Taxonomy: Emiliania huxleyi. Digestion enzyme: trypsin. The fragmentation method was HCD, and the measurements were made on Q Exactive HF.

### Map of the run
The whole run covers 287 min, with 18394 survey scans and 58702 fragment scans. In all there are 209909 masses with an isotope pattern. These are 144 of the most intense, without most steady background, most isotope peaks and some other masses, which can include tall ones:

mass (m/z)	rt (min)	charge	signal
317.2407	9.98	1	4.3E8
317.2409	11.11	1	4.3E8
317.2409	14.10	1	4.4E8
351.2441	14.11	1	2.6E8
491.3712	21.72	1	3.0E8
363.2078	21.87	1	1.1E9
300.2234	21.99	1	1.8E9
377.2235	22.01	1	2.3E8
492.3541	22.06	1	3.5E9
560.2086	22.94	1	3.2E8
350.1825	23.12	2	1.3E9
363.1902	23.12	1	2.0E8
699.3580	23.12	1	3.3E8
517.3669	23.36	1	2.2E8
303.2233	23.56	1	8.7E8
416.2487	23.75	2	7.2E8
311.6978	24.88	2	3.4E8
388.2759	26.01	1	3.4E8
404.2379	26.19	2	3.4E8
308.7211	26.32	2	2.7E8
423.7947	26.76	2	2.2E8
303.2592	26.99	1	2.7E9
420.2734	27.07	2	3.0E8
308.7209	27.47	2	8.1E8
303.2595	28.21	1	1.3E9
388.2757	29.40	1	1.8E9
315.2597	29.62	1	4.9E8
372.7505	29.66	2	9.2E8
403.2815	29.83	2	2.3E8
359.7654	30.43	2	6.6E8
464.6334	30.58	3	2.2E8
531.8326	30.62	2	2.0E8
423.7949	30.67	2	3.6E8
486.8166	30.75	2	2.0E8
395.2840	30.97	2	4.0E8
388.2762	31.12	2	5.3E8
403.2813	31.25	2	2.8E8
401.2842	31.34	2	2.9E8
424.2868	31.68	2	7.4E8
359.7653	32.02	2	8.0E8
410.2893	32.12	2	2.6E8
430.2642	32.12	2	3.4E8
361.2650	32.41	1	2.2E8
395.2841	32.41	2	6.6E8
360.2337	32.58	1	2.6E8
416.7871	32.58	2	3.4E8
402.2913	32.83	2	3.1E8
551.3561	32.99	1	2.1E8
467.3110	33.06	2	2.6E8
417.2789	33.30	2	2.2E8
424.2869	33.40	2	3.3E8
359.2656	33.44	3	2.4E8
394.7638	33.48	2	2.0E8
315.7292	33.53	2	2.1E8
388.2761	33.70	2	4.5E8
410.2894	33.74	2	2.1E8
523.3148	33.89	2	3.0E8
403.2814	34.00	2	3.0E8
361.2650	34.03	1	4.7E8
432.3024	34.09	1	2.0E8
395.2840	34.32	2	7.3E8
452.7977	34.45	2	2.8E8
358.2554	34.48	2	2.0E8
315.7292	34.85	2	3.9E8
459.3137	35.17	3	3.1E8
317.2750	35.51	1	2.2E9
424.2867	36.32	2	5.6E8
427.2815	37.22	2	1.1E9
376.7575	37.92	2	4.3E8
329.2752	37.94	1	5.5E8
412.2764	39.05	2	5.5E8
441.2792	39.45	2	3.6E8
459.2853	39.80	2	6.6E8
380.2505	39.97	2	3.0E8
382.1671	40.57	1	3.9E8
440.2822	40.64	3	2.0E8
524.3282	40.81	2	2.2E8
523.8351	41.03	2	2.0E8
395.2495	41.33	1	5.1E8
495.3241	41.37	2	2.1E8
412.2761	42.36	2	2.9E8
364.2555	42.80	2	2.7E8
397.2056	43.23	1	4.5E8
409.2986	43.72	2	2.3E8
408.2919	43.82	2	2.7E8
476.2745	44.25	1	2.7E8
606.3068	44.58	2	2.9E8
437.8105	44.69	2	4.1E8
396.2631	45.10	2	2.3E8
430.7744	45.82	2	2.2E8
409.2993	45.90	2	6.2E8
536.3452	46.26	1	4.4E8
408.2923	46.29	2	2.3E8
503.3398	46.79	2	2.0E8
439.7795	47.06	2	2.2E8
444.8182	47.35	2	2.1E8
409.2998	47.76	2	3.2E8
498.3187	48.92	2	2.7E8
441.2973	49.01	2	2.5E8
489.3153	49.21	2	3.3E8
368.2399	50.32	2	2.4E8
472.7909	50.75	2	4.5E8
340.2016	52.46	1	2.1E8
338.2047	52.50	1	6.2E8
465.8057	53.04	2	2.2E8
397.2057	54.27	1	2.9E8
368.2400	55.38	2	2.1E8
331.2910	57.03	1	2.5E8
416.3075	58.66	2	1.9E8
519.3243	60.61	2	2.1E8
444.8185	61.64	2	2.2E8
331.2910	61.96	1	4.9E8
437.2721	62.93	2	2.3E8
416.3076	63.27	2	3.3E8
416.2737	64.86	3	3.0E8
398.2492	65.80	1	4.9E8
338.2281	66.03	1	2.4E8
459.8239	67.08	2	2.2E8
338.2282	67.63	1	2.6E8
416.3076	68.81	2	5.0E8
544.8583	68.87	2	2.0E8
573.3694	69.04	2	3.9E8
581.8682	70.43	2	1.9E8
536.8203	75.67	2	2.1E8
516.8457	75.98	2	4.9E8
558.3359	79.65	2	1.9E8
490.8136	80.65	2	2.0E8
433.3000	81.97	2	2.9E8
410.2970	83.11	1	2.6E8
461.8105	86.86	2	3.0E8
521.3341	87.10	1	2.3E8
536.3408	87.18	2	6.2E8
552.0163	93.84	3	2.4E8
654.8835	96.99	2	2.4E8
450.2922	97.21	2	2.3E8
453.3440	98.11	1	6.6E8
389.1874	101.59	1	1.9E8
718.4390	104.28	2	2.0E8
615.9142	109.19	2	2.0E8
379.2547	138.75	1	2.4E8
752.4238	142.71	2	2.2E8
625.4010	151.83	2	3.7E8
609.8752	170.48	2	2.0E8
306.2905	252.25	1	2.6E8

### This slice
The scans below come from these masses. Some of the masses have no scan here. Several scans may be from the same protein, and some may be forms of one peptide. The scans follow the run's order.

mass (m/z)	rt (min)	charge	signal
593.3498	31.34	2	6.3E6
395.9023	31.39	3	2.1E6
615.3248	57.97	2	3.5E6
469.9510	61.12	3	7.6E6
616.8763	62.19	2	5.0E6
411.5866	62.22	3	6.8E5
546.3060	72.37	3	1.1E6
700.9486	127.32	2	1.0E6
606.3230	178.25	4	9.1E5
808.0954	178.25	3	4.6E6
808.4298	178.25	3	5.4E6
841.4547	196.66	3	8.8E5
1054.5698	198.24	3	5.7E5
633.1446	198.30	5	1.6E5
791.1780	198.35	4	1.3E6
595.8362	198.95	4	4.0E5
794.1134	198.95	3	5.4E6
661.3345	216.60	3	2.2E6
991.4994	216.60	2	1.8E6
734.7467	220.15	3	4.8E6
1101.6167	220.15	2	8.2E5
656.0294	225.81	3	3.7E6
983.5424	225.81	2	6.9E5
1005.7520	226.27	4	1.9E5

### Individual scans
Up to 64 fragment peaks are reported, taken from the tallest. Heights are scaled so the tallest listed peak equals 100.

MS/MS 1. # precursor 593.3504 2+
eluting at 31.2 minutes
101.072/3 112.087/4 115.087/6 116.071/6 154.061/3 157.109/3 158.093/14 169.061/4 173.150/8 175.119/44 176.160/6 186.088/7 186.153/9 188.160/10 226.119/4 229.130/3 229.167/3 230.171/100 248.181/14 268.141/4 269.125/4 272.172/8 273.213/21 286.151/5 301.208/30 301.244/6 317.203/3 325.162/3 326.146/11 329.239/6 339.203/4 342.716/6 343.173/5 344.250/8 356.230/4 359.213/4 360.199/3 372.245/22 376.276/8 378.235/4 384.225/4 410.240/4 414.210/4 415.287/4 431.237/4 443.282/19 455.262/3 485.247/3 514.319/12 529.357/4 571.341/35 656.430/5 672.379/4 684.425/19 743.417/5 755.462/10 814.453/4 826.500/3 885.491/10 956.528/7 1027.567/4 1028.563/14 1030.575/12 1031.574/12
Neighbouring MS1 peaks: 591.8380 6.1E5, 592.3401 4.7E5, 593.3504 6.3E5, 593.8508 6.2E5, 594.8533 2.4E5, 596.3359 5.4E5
Assignments: 175.119 y1+, 360.199 y3+, 431.237 y4+, 672.379 y7+, 743.417 y8+, 814.453 y9+, 885.491 y10+, 301.208 b1+, 372.245 b2+, 443.282 b3+, 514.319 b4+, 571.341 b5+, 684.425 b6+, 755.462 b7+, 826.500 b8+, 157.109 y1-H2O+, 158.093 y1-NH3+, 286.151 y2-NH3+, 343.173 y3-NH3+, 414.210 y4-NH3+, 485.247 y5-NH3+, 273.213 a1+, 344.250 a2+, 415.287 a3+, 656.430 a6+, 186.088 GQ internal, 101.072 imm Q, 112.087 imm R-NH3, 230.171 tag ion
Candidate sequences:
1) (+229.16)-AAAAGLAAGQR (prob. 99%)

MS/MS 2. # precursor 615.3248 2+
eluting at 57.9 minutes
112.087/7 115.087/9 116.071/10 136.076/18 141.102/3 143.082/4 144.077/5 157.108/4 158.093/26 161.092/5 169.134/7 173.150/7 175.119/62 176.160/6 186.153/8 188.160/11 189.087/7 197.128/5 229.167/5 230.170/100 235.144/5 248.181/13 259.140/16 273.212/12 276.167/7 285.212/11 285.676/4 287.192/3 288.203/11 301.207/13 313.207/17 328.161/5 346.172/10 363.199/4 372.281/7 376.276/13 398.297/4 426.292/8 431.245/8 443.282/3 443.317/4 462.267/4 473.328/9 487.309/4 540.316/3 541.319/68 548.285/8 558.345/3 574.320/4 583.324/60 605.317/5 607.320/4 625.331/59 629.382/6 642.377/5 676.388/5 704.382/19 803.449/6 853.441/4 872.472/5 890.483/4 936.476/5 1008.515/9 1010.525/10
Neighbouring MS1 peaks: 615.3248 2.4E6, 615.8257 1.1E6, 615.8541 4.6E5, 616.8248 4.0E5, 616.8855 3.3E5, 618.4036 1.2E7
Assignments: 175.119 y1+, 276.167 y2+, 363.199 y3+, 462.267 y4+, 625.331 y5+, 853.441 y7+, 605.317 b3+, 157.108 y1-H2O+, 158.093 y1-NH3+, 259.140 y2-NH3+, 346.172 y3-NH3+, 607.320 y5-H2O+, 426.292 b2-CH4SO+, 541.319 b3-CH4SO+, 704.382 b4-CH4SO+, 803.449 b5-CH4SO+, 890.483 b6-CH4SO+, 936.476 b6-H2O+, 583.324 parent-CH4SO++, 112.087 imm R-NH3, 136.076 imm Y, 230.170 tag ion
Candidate sequences:
1) (+229.16)-M(+15.99)LDYVSTR (prob. 99%)

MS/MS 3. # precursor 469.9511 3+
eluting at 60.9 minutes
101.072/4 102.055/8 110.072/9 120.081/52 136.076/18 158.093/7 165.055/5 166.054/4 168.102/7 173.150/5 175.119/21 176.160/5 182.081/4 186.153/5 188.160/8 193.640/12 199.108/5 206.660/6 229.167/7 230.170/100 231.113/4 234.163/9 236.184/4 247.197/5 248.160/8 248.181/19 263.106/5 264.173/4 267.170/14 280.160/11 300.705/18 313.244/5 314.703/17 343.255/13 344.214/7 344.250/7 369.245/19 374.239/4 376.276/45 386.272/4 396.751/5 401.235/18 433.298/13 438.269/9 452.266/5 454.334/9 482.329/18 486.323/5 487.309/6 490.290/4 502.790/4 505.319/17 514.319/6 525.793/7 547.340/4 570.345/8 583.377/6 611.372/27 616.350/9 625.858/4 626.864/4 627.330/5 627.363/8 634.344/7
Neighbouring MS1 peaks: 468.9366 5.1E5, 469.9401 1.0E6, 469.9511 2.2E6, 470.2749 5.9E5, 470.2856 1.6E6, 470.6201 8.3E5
Assignments: 376.276 y1+, 505.319 y2+, 386.272 b1+, 193.640 b1++, 314.703 b3++, 452.266 b5++, 487.309 y2-H2O+, 616.350 y3-NH3+, 502.790 y6-H2O++, 482.329 b2-NH3+, 611.372 b3-NH3+, 101.072 imm Q, 102.055 imm E, 120.081 imm F, 230.170 tag ion
Candidate sequences:
1) (+229.16)-RLEFQEK(+229.16) (prob. 95%)

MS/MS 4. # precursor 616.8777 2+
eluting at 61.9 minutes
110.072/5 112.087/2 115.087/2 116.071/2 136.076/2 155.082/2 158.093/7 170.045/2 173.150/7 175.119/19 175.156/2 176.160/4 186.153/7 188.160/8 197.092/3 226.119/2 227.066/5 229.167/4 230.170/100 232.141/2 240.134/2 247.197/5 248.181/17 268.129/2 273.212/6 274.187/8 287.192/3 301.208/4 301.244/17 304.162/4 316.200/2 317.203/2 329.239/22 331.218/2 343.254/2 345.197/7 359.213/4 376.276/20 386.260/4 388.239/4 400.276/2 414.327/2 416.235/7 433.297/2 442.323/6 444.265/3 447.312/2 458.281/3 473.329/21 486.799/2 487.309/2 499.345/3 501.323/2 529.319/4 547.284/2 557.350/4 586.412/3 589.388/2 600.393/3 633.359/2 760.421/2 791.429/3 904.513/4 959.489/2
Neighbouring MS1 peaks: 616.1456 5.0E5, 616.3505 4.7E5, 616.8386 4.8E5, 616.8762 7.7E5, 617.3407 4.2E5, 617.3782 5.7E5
Assignments: 376.276 y1+, 473.329 y2+, 633.359 y3+, 791.429 y5+, 904.513 y6+, 329.239 b1+, 442.323 b2+, 499.345 b3+, 600.393 b4+, 760.421 b5+, 301.244 a1+, 414.327 a2+, 230.170 tag ion
Candidate sequences:
1) (+229.16)-VIGTC(+57.02)PK(+229.16) (prob. 99%)

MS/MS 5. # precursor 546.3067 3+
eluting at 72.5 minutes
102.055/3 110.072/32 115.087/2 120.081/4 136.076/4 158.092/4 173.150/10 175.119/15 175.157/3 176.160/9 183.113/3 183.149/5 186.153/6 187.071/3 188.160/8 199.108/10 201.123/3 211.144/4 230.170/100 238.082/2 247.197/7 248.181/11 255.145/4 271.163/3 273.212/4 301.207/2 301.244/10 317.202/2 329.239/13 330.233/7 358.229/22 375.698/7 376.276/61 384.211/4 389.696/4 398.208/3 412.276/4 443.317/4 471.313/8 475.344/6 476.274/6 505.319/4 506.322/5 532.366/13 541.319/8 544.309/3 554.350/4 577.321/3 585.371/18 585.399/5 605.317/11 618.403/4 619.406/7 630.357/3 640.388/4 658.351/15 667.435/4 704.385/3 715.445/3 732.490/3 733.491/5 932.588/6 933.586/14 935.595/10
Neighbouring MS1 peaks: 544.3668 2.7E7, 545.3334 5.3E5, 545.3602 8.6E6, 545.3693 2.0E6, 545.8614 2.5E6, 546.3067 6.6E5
Assignments: 376.276 y1+, 475.344 y2+, 532.366 y3+, 329.239 b1+, 476.274 b2+, 605.317 b3+, 704.385 b4+, 412.276 b2-CH4SO+, 541.319 b3-CH4SO+, 640.388 b4-CH4SO+, 301.244 a1+, 577.321 a3+, 102.055 imm E, 230.170 tag ion
Candidate sequences:
1) (+229.16)-VM(+15.99)EVTNGEGVK(+229.16) (prob. 75%)
2) anything else (prob. 25%)

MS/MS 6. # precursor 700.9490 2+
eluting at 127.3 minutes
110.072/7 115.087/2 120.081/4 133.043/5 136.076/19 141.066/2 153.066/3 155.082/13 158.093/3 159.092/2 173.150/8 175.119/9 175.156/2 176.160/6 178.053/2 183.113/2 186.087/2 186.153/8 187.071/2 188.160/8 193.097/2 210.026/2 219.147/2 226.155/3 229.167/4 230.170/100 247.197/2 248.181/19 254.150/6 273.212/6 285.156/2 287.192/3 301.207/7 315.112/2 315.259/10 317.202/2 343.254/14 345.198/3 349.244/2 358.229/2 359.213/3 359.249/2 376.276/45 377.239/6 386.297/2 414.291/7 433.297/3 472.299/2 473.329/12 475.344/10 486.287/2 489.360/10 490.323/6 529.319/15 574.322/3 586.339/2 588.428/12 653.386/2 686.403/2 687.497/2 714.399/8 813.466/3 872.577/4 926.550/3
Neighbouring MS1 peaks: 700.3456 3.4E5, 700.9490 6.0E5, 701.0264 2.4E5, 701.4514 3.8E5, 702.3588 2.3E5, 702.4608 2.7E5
Assignments: 376.276 y1+, 475.344 y2+, 588.428 y3+, 687.497 y4+, 872.577 y6+, 343.254 b1+, 414.291 b2+, 529.319 b3+, 586.339 b4+, 714.399 b5+, 813.466 b6+, 926.550 b7+, 359.249 y1-NH3+, 315.259 a1+, 386.297 a2+, 686.403 a5+, 285.156 GQV internal, 230.170 tag ion
Candidate sequences:
1) (+229.16)-LADGQVLVK(+229.16) (prob. 99%)

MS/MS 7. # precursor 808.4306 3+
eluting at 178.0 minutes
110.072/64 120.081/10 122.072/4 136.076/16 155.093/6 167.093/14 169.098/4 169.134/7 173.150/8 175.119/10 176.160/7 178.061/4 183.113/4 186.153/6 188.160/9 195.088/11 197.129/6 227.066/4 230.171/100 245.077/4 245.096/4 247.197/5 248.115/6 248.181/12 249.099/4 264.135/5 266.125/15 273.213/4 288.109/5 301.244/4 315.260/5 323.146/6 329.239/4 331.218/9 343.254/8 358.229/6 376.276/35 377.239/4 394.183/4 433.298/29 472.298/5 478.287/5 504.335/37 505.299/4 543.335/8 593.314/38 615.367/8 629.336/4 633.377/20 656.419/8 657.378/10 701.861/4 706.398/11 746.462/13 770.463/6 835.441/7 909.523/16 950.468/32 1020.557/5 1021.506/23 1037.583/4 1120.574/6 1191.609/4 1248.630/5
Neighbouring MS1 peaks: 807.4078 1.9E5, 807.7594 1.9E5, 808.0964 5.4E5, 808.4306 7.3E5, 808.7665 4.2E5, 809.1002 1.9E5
Assignments: 376.276 y1+, 433.298 y2+, 504.335 y3+, 633.377 y4+, 746.462 y5+, 909.523 y6+, 1037.583 y7+, 331.218 b1+, 478.287 b2+, 593.314 b3+, 706.398 b4+, 835.441 b5+, 950.468 b6+, 1021.506 b7+, 1120.574 b8+, 1191.609 b9+, 1248.630 b10+, 615.367 y4-H2O+, 1020.557 y7-NH3+, 167.093 GH-CO internal, 195.088 GH internal, 227.066 ED-H2O internal, 245.077 ED internal, 266.125 HQ internal, 323.146 GHQ internal, 394.183 AGHQ internal, 110.072 imm H, 120.081 imm F, 136.076 imm Y, 230.171 tag ion
Candidate sequences:
1) (+229.16)-TFDLEDAVAGHQYLEAGK(+229.16) isolated at M+1 (prob. 99%)

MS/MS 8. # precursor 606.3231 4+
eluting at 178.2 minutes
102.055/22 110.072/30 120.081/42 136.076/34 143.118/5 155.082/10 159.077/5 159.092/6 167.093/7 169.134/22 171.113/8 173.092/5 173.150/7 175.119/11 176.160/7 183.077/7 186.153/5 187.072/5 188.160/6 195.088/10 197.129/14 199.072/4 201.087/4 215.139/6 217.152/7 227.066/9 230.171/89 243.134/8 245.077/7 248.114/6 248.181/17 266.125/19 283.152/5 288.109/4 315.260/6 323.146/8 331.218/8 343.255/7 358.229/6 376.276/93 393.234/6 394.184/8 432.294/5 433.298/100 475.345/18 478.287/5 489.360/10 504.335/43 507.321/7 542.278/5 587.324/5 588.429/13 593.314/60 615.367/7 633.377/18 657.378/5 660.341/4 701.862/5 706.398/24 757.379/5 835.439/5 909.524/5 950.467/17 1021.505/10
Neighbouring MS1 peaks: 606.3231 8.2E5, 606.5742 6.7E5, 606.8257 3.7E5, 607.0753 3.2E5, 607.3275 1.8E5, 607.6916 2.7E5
Assignments: 376.276 y1+, 433.298 y2+, 217.152 y2++, 504.335 y3+, 633.377 y4+, 909.524 y6+, 331.218 b1+, 478.287 b2+, 593.314 b3+, 706.398 b4+, 835.439 b5+, 950.467 b6+, 1021.505 b7+, 757.379 b12++, 615.367 y4-H2O+, 143.118 AV-CO internal, 159.077 DA-CO internal, 167.093 GH-CO internal, 171.113 AV internal, 173.092 EA-CO internal, 183.077 EA-H2O internal, 187.072 DA internal, 195.088 GH internal, 201.087 EA internal, 215.139 LE-CO internal, 227.066 ED-H2O internal, 243.134 LE internal, 245.077 ED internal, 266.125 HQ internal, 323.146 GHQ internal, 394.184 AGHQ internal, 102.055 imm E, 110.072 imm H, 120.081 imm F, 136.076 imm Y, 230.171 tag ion
Candidate sequences:
1) (+229.16)-TFDLEDAVAGHQYLEAGK(+229.16) (prob. 99%)

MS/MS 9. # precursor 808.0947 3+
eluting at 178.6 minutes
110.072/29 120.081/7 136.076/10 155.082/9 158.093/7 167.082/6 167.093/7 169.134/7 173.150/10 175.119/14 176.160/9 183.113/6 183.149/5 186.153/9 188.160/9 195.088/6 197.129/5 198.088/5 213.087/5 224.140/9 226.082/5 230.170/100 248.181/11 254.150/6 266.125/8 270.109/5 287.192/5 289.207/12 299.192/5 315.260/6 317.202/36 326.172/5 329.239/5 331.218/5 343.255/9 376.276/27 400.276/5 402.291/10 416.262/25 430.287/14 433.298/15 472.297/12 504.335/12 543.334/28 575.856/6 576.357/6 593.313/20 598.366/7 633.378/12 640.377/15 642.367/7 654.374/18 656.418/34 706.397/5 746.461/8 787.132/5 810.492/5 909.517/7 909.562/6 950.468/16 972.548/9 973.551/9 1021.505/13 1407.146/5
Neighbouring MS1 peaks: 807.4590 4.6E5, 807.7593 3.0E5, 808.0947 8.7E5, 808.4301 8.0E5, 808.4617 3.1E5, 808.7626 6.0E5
The same neutral mass as scan 8, at another charge and at about the same time. The peaks in common include scan 8's b4+, b6+, b7+, y1+, y2+, y3+, y4+ and y6+.
Assignments: 376.276 y1+, 433.298 y2+, 504.335 y3+, 633.378 y4+, 746.461 y5+, 909.517 y6+, 331.218 b1+, 593.313 b3+, 706.397 b4+, 950.468 b6+, 1021.505 b7+, 266.125 AGH internal, 110.072 imm H, 120.081 imm F, 136.076 imm Y, 230.170 tag ion
Candidate sequences:
1) (+229.16)-TFDLEDAVAGHQYLEAGK(+229.16) (prob. 99%)

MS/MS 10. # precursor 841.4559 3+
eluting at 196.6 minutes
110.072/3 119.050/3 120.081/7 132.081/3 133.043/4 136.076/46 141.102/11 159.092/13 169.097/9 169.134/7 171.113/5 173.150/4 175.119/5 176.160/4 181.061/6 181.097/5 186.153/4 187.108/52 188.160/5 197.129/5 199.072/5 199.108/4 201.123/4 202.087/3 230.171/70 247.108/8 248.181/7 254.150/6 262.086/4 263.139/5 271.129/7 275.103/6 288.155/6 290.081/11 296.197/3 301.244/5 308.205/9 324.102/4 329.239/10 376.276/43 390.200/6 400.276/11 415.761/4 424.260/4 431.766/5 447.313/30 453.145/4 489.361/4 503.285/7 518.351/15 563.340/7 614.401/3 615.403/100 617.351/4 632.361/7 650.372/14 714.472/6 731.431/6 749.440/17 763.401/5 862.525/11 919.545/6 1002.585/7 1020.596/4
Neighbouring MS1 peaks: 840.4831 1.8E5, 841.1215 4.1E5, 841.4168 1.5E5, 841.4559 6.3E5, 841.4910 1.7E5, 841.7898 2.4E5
Assignments: 376.276 y1+, 447.313 y2+, 518.351 y3+, 615.403 y4+, 308.205 y4++, 714.472 y5+, 329.239 b1+, 400.276 b2+, 563.340 b3+, 650.372 b4+, 749.440 b5+, 862.525 b6+, 919.545 b7+, 1020.596 b8+, 632.361 b4-H2O+, 731.431 b5-H2O+, 1002.585 b8-H2O+, 301.244 a1+, 141.102 PA-CO internal, 169.097 PA internal, 169.134 VP-CO internal, 171.113 LG internal, 187.108 SV internal, 197.129 VP internal, 262.086 C(+57.02)E-CO internal, 290.081 C(+57.02)E internal, 324.102 YC(+57.02) internal, 453.145 YC(+57.02)E internal, 133.043 imm C(cam), 136.076 imm Y, 230.171 tag ion
Candidate sequences:
1) (+229.16)-VAYSVLGTYC(+57.02)EYTAVPAAK(+229.16) isolated at M+1 (prob. 99%)

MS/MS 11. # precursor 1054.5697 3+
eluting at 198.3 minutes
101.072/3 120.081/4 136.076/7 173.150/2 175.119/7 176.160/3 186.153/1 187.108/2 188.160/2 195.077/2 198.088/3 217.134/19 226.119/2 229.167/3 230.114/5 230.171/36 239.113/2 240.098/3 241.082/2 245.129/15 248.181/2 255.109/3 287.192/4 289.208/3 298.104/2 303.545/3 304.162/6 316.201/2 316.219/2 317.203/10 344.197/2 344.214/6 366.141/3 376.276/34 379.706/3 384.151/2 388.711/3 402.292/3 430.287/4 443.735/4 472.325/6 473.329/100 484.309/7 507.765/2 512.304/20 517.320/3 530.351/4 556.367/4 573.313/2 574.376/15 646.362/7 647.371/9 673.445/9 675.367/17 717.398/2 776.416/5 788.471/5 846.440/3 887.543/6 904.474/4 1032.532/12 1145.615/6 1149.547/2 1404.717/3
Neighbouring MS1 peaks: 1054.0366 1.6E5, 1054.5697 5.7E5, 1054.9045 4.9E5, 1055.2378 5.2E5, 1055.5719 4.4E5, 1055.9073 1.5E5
Assignments: 376.276 y1+, 473.329 y2+, 574.376 y3+, 673.445 y4+, 788.471 y5+, 887.543 y6+, 287.192 b1+, 344.214 b2+, 512.304 b4+, 675.367 b5+, 776.416 b6+, 904.474 b7+, 1032.532 b8+, 1145.615 b9+, 556.367 y3-H2O+, 316.219 a2+, 484.309 a4+, 647.371 a5+, 187.108 VS internal, 217.134 PF-CO internal, 226.119 GPA internal, 230.114 TQ internal, 245.129 PF internal, 344.197 PFV internal, 101.072 imm Q, 120.081 imm F, 136.076 imm Y, 230.171 tag ion
Candidate sequences:
1) (+229.16)-GGPAYTQQLPFVSGQEGGGTIVDVTPK(+229.16) (prob. 99%)

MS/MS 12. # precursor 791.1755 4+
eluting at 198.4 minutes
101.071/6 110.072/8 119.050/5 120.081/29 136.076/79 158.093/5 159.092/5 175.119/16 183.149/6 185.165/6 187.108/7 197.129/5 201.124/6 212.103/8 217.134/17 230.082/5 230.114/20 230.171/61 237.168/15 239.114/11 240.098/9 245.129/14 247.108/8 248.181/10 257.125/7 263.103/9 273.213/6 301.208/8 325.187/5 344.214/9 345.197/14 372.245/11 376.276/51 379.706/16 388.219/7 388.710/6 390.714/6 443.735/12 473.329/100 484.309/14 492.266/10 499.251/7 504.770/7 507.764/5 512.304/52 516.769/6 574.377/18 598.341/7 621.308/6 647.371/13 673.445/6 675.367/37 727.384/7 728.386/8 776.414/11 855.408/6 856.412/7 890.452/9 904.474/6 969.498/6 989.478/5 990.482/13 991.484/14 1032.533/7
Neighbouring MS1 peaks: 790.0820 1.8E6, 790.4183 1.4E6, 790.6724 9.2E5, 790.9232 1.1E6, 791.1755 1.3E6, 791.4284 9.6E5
The same neutral mass as scan 11, at another charge and at about the same time. The peaks in common include that scan's b5+, b6+, b7+, b8+, y1+, y2+, y3+ and y4+.
Assignments: 376.276 y1+, 473.329 y2+, 237.168 y2++, 574.377 y3+, 673.445 y4+, 344.214 b2+, 512.304 b4+, 675.367 b5+, 776.414 b6+, 904.474 b7+, 1032.533 b8+, 484.309 a4+, 647.371 a5+, 187.108 VS internal, 201.124 VT internal, 212.103 TQ-H2O internal, 217.134 PF-CO internal, 230.114 TQ internal, 245.129 PF internal, 257.125 QQ internal, 101.071 imm Q, 120.081 imm F, 136.076 imm Y, 230.171 tag ion
Candidate sequences:
1) (+229.16)-GGPAYTQQLPFVSGQEGGGTIVDVTPK(+229.16) (prob. 90%)

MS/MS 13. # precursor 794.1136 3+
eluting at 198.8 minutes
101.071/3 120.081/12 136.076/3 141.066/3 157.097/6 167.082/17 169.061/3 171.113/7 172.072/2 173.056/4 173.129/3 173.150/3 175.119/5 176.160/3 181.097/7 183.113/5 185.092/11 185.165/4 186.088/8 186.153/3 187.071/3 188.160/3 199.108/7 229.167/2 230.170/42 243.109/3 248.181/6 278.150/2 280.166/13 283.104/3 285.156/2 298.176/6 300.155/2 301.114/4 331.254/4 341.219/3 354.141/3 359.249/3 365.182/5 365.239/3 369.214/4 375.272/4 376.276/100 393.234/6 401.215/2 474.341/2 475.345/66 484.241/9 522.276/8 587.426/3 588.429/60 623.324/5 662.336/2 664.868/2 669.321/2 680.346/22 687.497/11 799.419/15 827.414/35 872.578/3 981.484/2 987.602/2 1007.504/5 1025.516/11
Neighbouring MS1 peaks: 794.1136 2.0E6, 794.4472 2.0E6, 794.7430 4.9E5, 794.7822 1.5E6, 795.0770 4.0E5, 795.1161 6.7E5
Compared with scan 6, the neutral mass is about 979.44 Da heavier. Recurring here: that scan's y1+, y2+, y3+, y4+ and y6+.
Assignments: 376.276 y1+, 475.345 y2+, 588.429 y3+, 687.497 y4+, 872.578 y6+, 987.602 y7+, 393.234 b1+, 522.276 b2+, 623.324 b3+, 680.346 b4+, 827.414 b5+, 1025.516 b7+, 359.249 y1-NH3+, 662.336 b4-H2O+, 1007.504 b7-H2O+, 365.239 a1+, 799.419 a5+, 157.097 PS-CO internal, 167.082 PS-H2O internal, 171.113 PT-CO internal, 173.056 DG internal, 181.097 PT-H2O internal, 185.092 PS internal, 186.088 GQ internal, 187.071 AD internal, 199.108 PT internal, 280.166 PSL-H2O internal, 285.156 GQV internal, 298.176 PSL internal, 300.155 LAD internal, 301.114 DGQ internal, 341.219 QVL internal, 369.214 PSLA internal, 484.241 PSLAD internal, 101.071 imm Q, 120.081 imm F, 136.076 imm Y, 230.170 tag ion
Candidate sequences:
1) (+229.16)-YETGFPTPSLADGQVLVK(+229.16) (prob. 99%)

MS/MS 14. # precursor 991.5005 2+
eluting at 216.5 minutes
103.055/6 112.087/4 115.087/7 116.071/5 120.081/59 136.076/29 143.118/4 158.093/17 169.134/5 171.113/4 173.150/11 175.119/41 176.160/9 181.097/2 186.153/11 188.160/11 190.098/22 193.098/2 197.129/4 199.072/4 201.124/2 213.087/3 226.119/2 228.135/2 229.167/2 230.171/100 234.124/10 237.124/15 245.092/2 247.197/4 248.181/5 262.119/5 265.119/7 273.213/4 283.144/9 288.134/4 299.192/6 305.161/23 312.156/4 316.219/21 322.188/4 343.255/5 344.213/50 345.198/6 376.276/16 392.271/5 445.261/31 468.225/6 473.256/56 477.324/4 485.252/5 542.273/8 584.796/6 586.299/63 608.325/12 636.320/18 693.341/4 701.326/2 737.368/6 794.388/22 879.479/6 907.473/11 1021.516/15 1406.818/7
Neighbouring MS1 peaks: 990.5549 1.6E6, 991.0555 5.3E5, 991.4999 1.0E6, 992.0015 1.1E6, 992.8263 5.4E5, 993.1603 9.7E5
Assignments: 175.119 y1+, 322.188 y2+, 485.252 y3+, 586.299 y4+, 701.326 y5+, 344.213 b1+, 473.256 b2+, 636.320 b3+, 737.368 b4+, 794.388 b5+, 907.473 b6+, 1021.516 b7+, 158.093 y1-NH3+, 305.161 y2-NH3+, 468.225 y3-NH3+, 316.219 a1+, 445.261 a2+, 608.325 a3+, 879.479 a6+, 143.118 GI-CO internal, 171.113 GI internal, 228.135 IN internal, 234.124 NF-CO internal, 237.124 YT-CO internal, 262.119 NF internal, 265.119 YT internal, 112.087 imm R-NH3, 120.081 imm F, 136.076 imm Y, 230.171 tag ion
Candidate sequences:
1) (+229.16)-NEYTGINFIDTYFR (prob. 99%)

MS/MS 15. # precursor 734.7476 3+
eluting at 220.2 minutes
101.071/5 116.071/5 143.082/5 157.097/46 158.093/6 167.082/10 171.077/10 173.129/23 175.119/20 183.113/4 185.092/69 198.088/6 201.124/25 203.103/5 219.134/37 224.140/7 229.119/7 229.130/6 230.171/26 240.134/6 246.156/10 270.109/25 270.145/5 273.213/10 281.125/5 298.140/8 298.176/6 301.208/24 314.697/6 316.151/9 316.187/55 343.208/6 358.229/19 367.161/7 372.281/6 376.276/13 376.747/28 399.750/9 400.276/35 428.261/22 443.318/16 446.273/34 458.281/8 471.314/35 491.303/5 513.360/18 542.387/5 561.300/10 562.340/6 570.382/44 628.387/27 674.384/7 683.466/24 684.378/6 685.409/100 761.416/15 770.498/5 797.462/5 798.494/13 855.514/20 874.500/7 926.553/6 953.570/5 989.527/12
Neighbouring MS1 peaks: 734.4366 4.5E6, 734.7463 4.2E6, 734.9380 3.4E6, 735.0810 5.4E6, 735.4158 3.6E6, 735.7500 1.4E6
Assignments: 175.119 y1+, 246.156 y2+, 446.273 y4+, 561.300 y5+, 674.384 y6+, 761.416 y7+, 874.500 y8+, 989.527 y9+, 301.208 b1+, 400.276 b2+, 513.360 b3+, 628.387 b4+, 685.409 b5+, 798.494 b6+, 855.514 b7+, 926.553 b8+, 158.093 y1-NH3+, 229.130 y2-NH3+, 428.261 y4-H2O+, 273.213 a1+, 372.281 a2+, 770.498 a6+, 298.140 TVD-H2O internal, 316.151 TVD internal, 230.171 tag ion
Candidate sequences:
1) (+229.16)-AVIDGIGASTVDISLDSLAR (prob. 99%)

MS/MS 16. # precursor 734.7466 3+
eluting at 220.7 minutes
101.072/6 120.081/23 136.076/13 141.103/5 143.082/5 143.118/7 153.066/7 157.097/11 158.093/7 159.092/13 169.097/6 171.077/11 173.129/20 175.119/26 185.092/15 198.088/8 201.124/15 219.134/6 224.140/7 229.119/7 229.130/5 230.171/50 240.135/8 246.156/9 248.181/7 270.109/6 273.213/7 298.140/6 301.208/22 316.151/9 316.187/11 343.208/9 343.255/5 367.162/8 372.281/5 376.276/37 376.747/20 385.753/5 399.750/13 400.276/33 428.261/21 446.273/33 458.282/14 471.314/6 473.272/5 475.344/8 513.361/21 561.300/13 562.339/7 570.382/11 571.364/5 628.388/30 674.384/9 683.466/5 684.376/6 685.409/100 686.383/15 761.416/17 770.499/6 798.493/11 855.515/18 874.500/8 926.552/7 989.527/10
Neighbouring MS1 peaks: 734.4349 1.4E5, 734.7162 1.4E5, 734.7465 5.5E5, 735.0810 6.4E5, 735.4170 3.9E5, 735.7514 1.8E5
The same precursor as scan 15. Shared peaks include that scan's y1+, y2+, y4+, y5+, y6+, y7+, y8+ and y9+.
Assignments: 175.119 y1+, 246.156 y2+, 446.273 y4+, 561.300 y5+, 674.384 y6+, 761.416 y7+, 874.500 y8+, 989.527 y9+, 301.208 b1+, 400.276 b2+, 513.361 b3+, 628.388 b4+, 685.409 b5+, 798.493 b6+, 855.515 b7+, 926.552 b8+, 158.093 y1-NH3+, 229.130 y2-NH3+, 428.261 y4-H2O+, 273.213 a1+, 372.281 a2+, 770.499 a6+, 173.129 TV-CO internal, 201.124 TV internal, 229.119 ID internal, 298.140 TVD-H2O internal, 316.151 TVD internal, 230.171 tag ion
Candidate sequences:
1) (+229.16)-AVIDGIGASTVDISLDSLAR (prob. 99%)

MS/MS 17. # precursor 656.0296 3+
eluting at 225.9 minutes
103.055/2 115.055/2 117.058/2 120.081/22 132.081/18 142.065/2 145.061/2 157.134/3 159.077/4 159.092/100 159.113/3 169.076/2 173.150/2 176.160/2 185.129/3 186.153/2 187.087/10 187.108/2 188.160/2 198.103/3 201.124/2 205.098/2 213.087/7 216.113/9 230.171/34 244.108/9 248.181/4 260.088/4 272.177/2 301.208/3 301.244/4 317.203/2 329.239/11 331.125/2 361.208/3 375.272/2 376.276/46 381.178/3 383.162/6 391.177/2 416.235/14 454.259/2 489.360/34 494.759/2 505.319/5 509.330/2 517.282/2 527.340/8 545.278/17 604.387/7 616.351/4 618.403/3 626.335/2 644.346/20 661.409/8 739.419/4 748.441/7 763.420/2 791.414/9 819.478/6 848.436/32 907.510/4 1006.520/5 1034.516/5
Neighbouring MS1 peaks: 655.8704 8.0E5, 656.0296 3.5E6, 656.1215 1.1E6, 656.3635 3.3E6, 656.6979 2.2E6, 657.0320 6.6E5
Assignments: 376.276 y1+, 489.360 y2+, 604.387 y3+, 661.409 y4+, 748.441 y5+, 819.478 y6+, 301.208 b1+, 416.235 b2+, 545.278 b3+, 644.346 b4+, 791.414 b5+, 848.436 b6+, 1034.516 b7+, 626.335 b4-H2O+, 517.282 a3+, 616.351 a4+, 763.420 a5+, 1006.520 a7+, 145.061 SG internal, 157.134 IA-CO internal, 159.077 AS internal, 185.129 IA internal, 205.098 FG internal, 216.113 GW-CO internal, 244.108 GW internal, 260.088 SGD internal, 331.125 ASGD internal, 391.177 FGW internal, 120.081 imm F, 159.092 imm W, 230.171 tag ion
Candidate sequences:
1) (+229.16)-ADEVFGWIASGDLK(+229.16) (prob. 99%)

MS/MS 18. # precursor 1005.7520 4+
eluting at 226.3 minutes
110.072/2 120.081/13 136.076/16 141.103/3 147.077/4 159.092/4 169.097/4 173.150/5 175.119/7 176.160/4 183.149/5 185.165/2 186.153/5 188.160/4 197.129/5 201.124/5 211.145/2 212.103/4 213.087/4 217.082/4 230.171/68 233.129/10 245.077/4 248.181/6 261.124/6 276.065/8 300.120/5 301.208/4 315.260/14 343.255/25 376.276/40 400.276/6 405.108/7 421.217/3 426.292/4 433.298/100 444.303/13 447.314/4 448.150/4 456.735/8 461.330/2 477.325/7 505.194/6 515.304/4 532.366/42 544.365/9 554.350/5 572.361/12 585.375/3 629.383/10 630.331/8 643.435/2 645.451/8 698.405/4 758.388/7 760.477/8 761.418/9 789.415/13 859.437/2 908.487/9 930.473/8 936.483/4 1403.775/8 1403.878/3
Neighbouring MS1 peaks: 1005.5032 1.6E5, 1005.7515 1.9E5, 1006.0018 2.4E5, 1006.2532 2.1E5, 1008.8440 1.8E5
Assignments: 376.276 y1+, 433.298 y2+, 532.366 y3+, 645.451 y4+, 760.477 y5+, 515.304 b3+, 630.331 b4+, 758.388 b6+, 859.437 b7+, 930.473 b8+, 405.108 C(+57.02)DE internal, 448.150 TAC(+57.02)D internal, 505.194 PYED internal, 136.076 imm Y, 230.171 tag ion
Candidate sequences:
1) (+229.16)-EGVDGATAC(+57.02)DELIVTDTIAGTPYEDYSSVDIVGK(+229.16) isolated at M+1 (prob. 90%)

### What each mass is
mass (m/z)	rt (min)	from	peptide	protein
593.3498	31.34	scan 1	(+229.16)-AAAAGLAAGQR	Enoyl reductase (ER) domain-containing protein (A0A7S3T6S6)
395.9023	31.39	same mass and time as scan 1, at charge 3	(+229.16)-AAAAGLAAGQR	Enoyl reductase (ER) domain-containing protein (A0A7S3T6S6)
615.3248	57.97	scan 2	(+229.16)-M(+15.99)LDYVSTR	Enoyl reductase (ER) domain-containing protein (A0A7S3T6S6)
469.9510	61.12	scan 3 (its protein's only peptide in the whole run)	(+229.16)-RLEFQEK(+229.16)	WH2 domain-containing protein (R1B6S9) (rests on one peptide)
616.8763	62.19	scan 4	(+229.16)-VIGTC(+57.02)PK(+229.16)	Enoyl reductase (ER) domain-containing protein (A0A7S3T6S6)
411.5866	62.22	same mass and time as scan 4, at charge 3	(+229.16)-VIGTC(+57.02)PK(+229.16)	Enoyl reductase (ER) domain-containing protein (A0A7S3T6S6)
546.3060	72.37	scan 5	(+229.16)-VM(+15.99)EVTNGEGVK(+229.16) (uncertain)	Enoyl reductase (ER) domain-containing protein (A0A7S3T6S6), if the peptide is right
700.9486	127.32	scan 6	(+229.16)-LADGQVLVK(+229.16)	Enoyl reductase (ER) domain-containing protein (A0A7S3T6S6)
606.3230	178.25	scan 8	(+229.16)-TFDLEDAVAGHQYLEAGK(+229.16)	Enoyl reductase (ER) domain-containing protein (A0A7S3T6S6)
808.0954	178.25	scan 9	(+229.16)-TFDLEDAVAGHQYLEAGK(+229.16)	Enoyl reductase (ER) domain-containing protein (A0A7S3T6S6)
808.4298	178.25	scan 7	(+229.16)-TFDLEDAVAGHQYLEAGK(+229.16) isolated at M+1	Enoyl reductase (ER) domain-containing protein (A0A7S3T6S6)
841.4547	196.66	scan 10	(+229.16)-VAYSVLGTYC(+57.02)EYTAVPAAK(+229.16) isolated at M+1	Enoyl reductase (ER) domain-containing protein (A0A7S3T6S6)
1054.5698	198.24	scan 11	(+229.16)-GGPAYTQQLPFVSGQEGGGTIVDVTPK(+229.16)	Enoyl reductase (ER) domain-containing protein (A0A7S3T6S6)
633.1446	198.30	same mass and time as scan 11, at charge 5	(+229.16)-GGPAYTQQLPFVSGQEGGGTIVDVTPK(+229.16)	Enoyl reductase (ER) domain-containing protein (A0A7S3T6S6)
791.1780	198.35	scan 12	(+229.16)-GGPAYTQQLPFVSGQEGGGTIVDVTPK(+229.16)	Enoyl reductase (ER) domain-containing protein (A0A7S3T6S6)
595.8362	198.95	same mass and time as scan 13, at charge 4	(+229.16)-YETGFPTPSLADGQVLVK(+229.16)	Enoyl reductase (ER) domain-containing protein (A0A7S3T6S6)
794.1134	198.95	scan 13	(+229.16)-YETGFPTPSLADGQVLVK(+229.16)	Enoyl reductase (ER) domain-containing protein (A0A7S3T6S6)
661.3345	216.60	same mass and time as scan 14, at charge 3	(+229.16)-NEYTGINFIDTYFR	Enoyl reductase (ER) domain-containing protein (A0A7S3T6S6)
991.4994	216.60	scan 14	(+229.16)-NEYTGINFIDTYFR	Enoyl reductase (ER) domain-containing protein (A0A7S3T6S6)
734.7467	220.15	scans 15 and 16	(+229.16)-AVIDGIGASTVDISLDSLAR	Enoyl reductase (ER) domain-containing protein (A0A7S3T6S6)
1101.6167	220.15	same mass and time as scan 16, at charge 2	(+229.16)-AVIDGIGASTVDISLDSLAR	Enoyl reductase (ER) domain-containing protein (A0A7S3T6S6)
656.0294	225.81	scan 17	(+229.16)-ADEVFGWIASGDLK(+229.16)	Enoyl reductase (ER) domain-containing protein (A0A7S3T6S6)
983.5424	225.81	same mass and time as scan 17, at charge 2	(+229.16)-ADEVFGWIASGDLK(+229.16)	Enoyl reductase (ER) domain-containing protein (A0A7S3T6S6)
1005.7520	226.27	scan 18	(+229.16)-EGVDGATAC(+57.02)DELIVTDTIAGTPYEDYSSVDIVGK(+229.16) isolated at M+1	Enoyl reductase (ER) domain-containing protein (A0A7S3T6S6)

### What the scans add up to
- Scans 1, 2, 4, 6, 7, 8, 9, 10, 11, 12, 13, 14, 15, 16, 17 and 18: 12 peptides of Enoyl reductase (ER) domain-containing protein (EHUX00137_LOCUS33175, A0A7S3T6S6). These scans cover residues 334-365, 367-423, 488-494, 497-530, 542-561, 595-602, 609-622 and 628-645 of its 654 residues. Scan 5 may belong here too.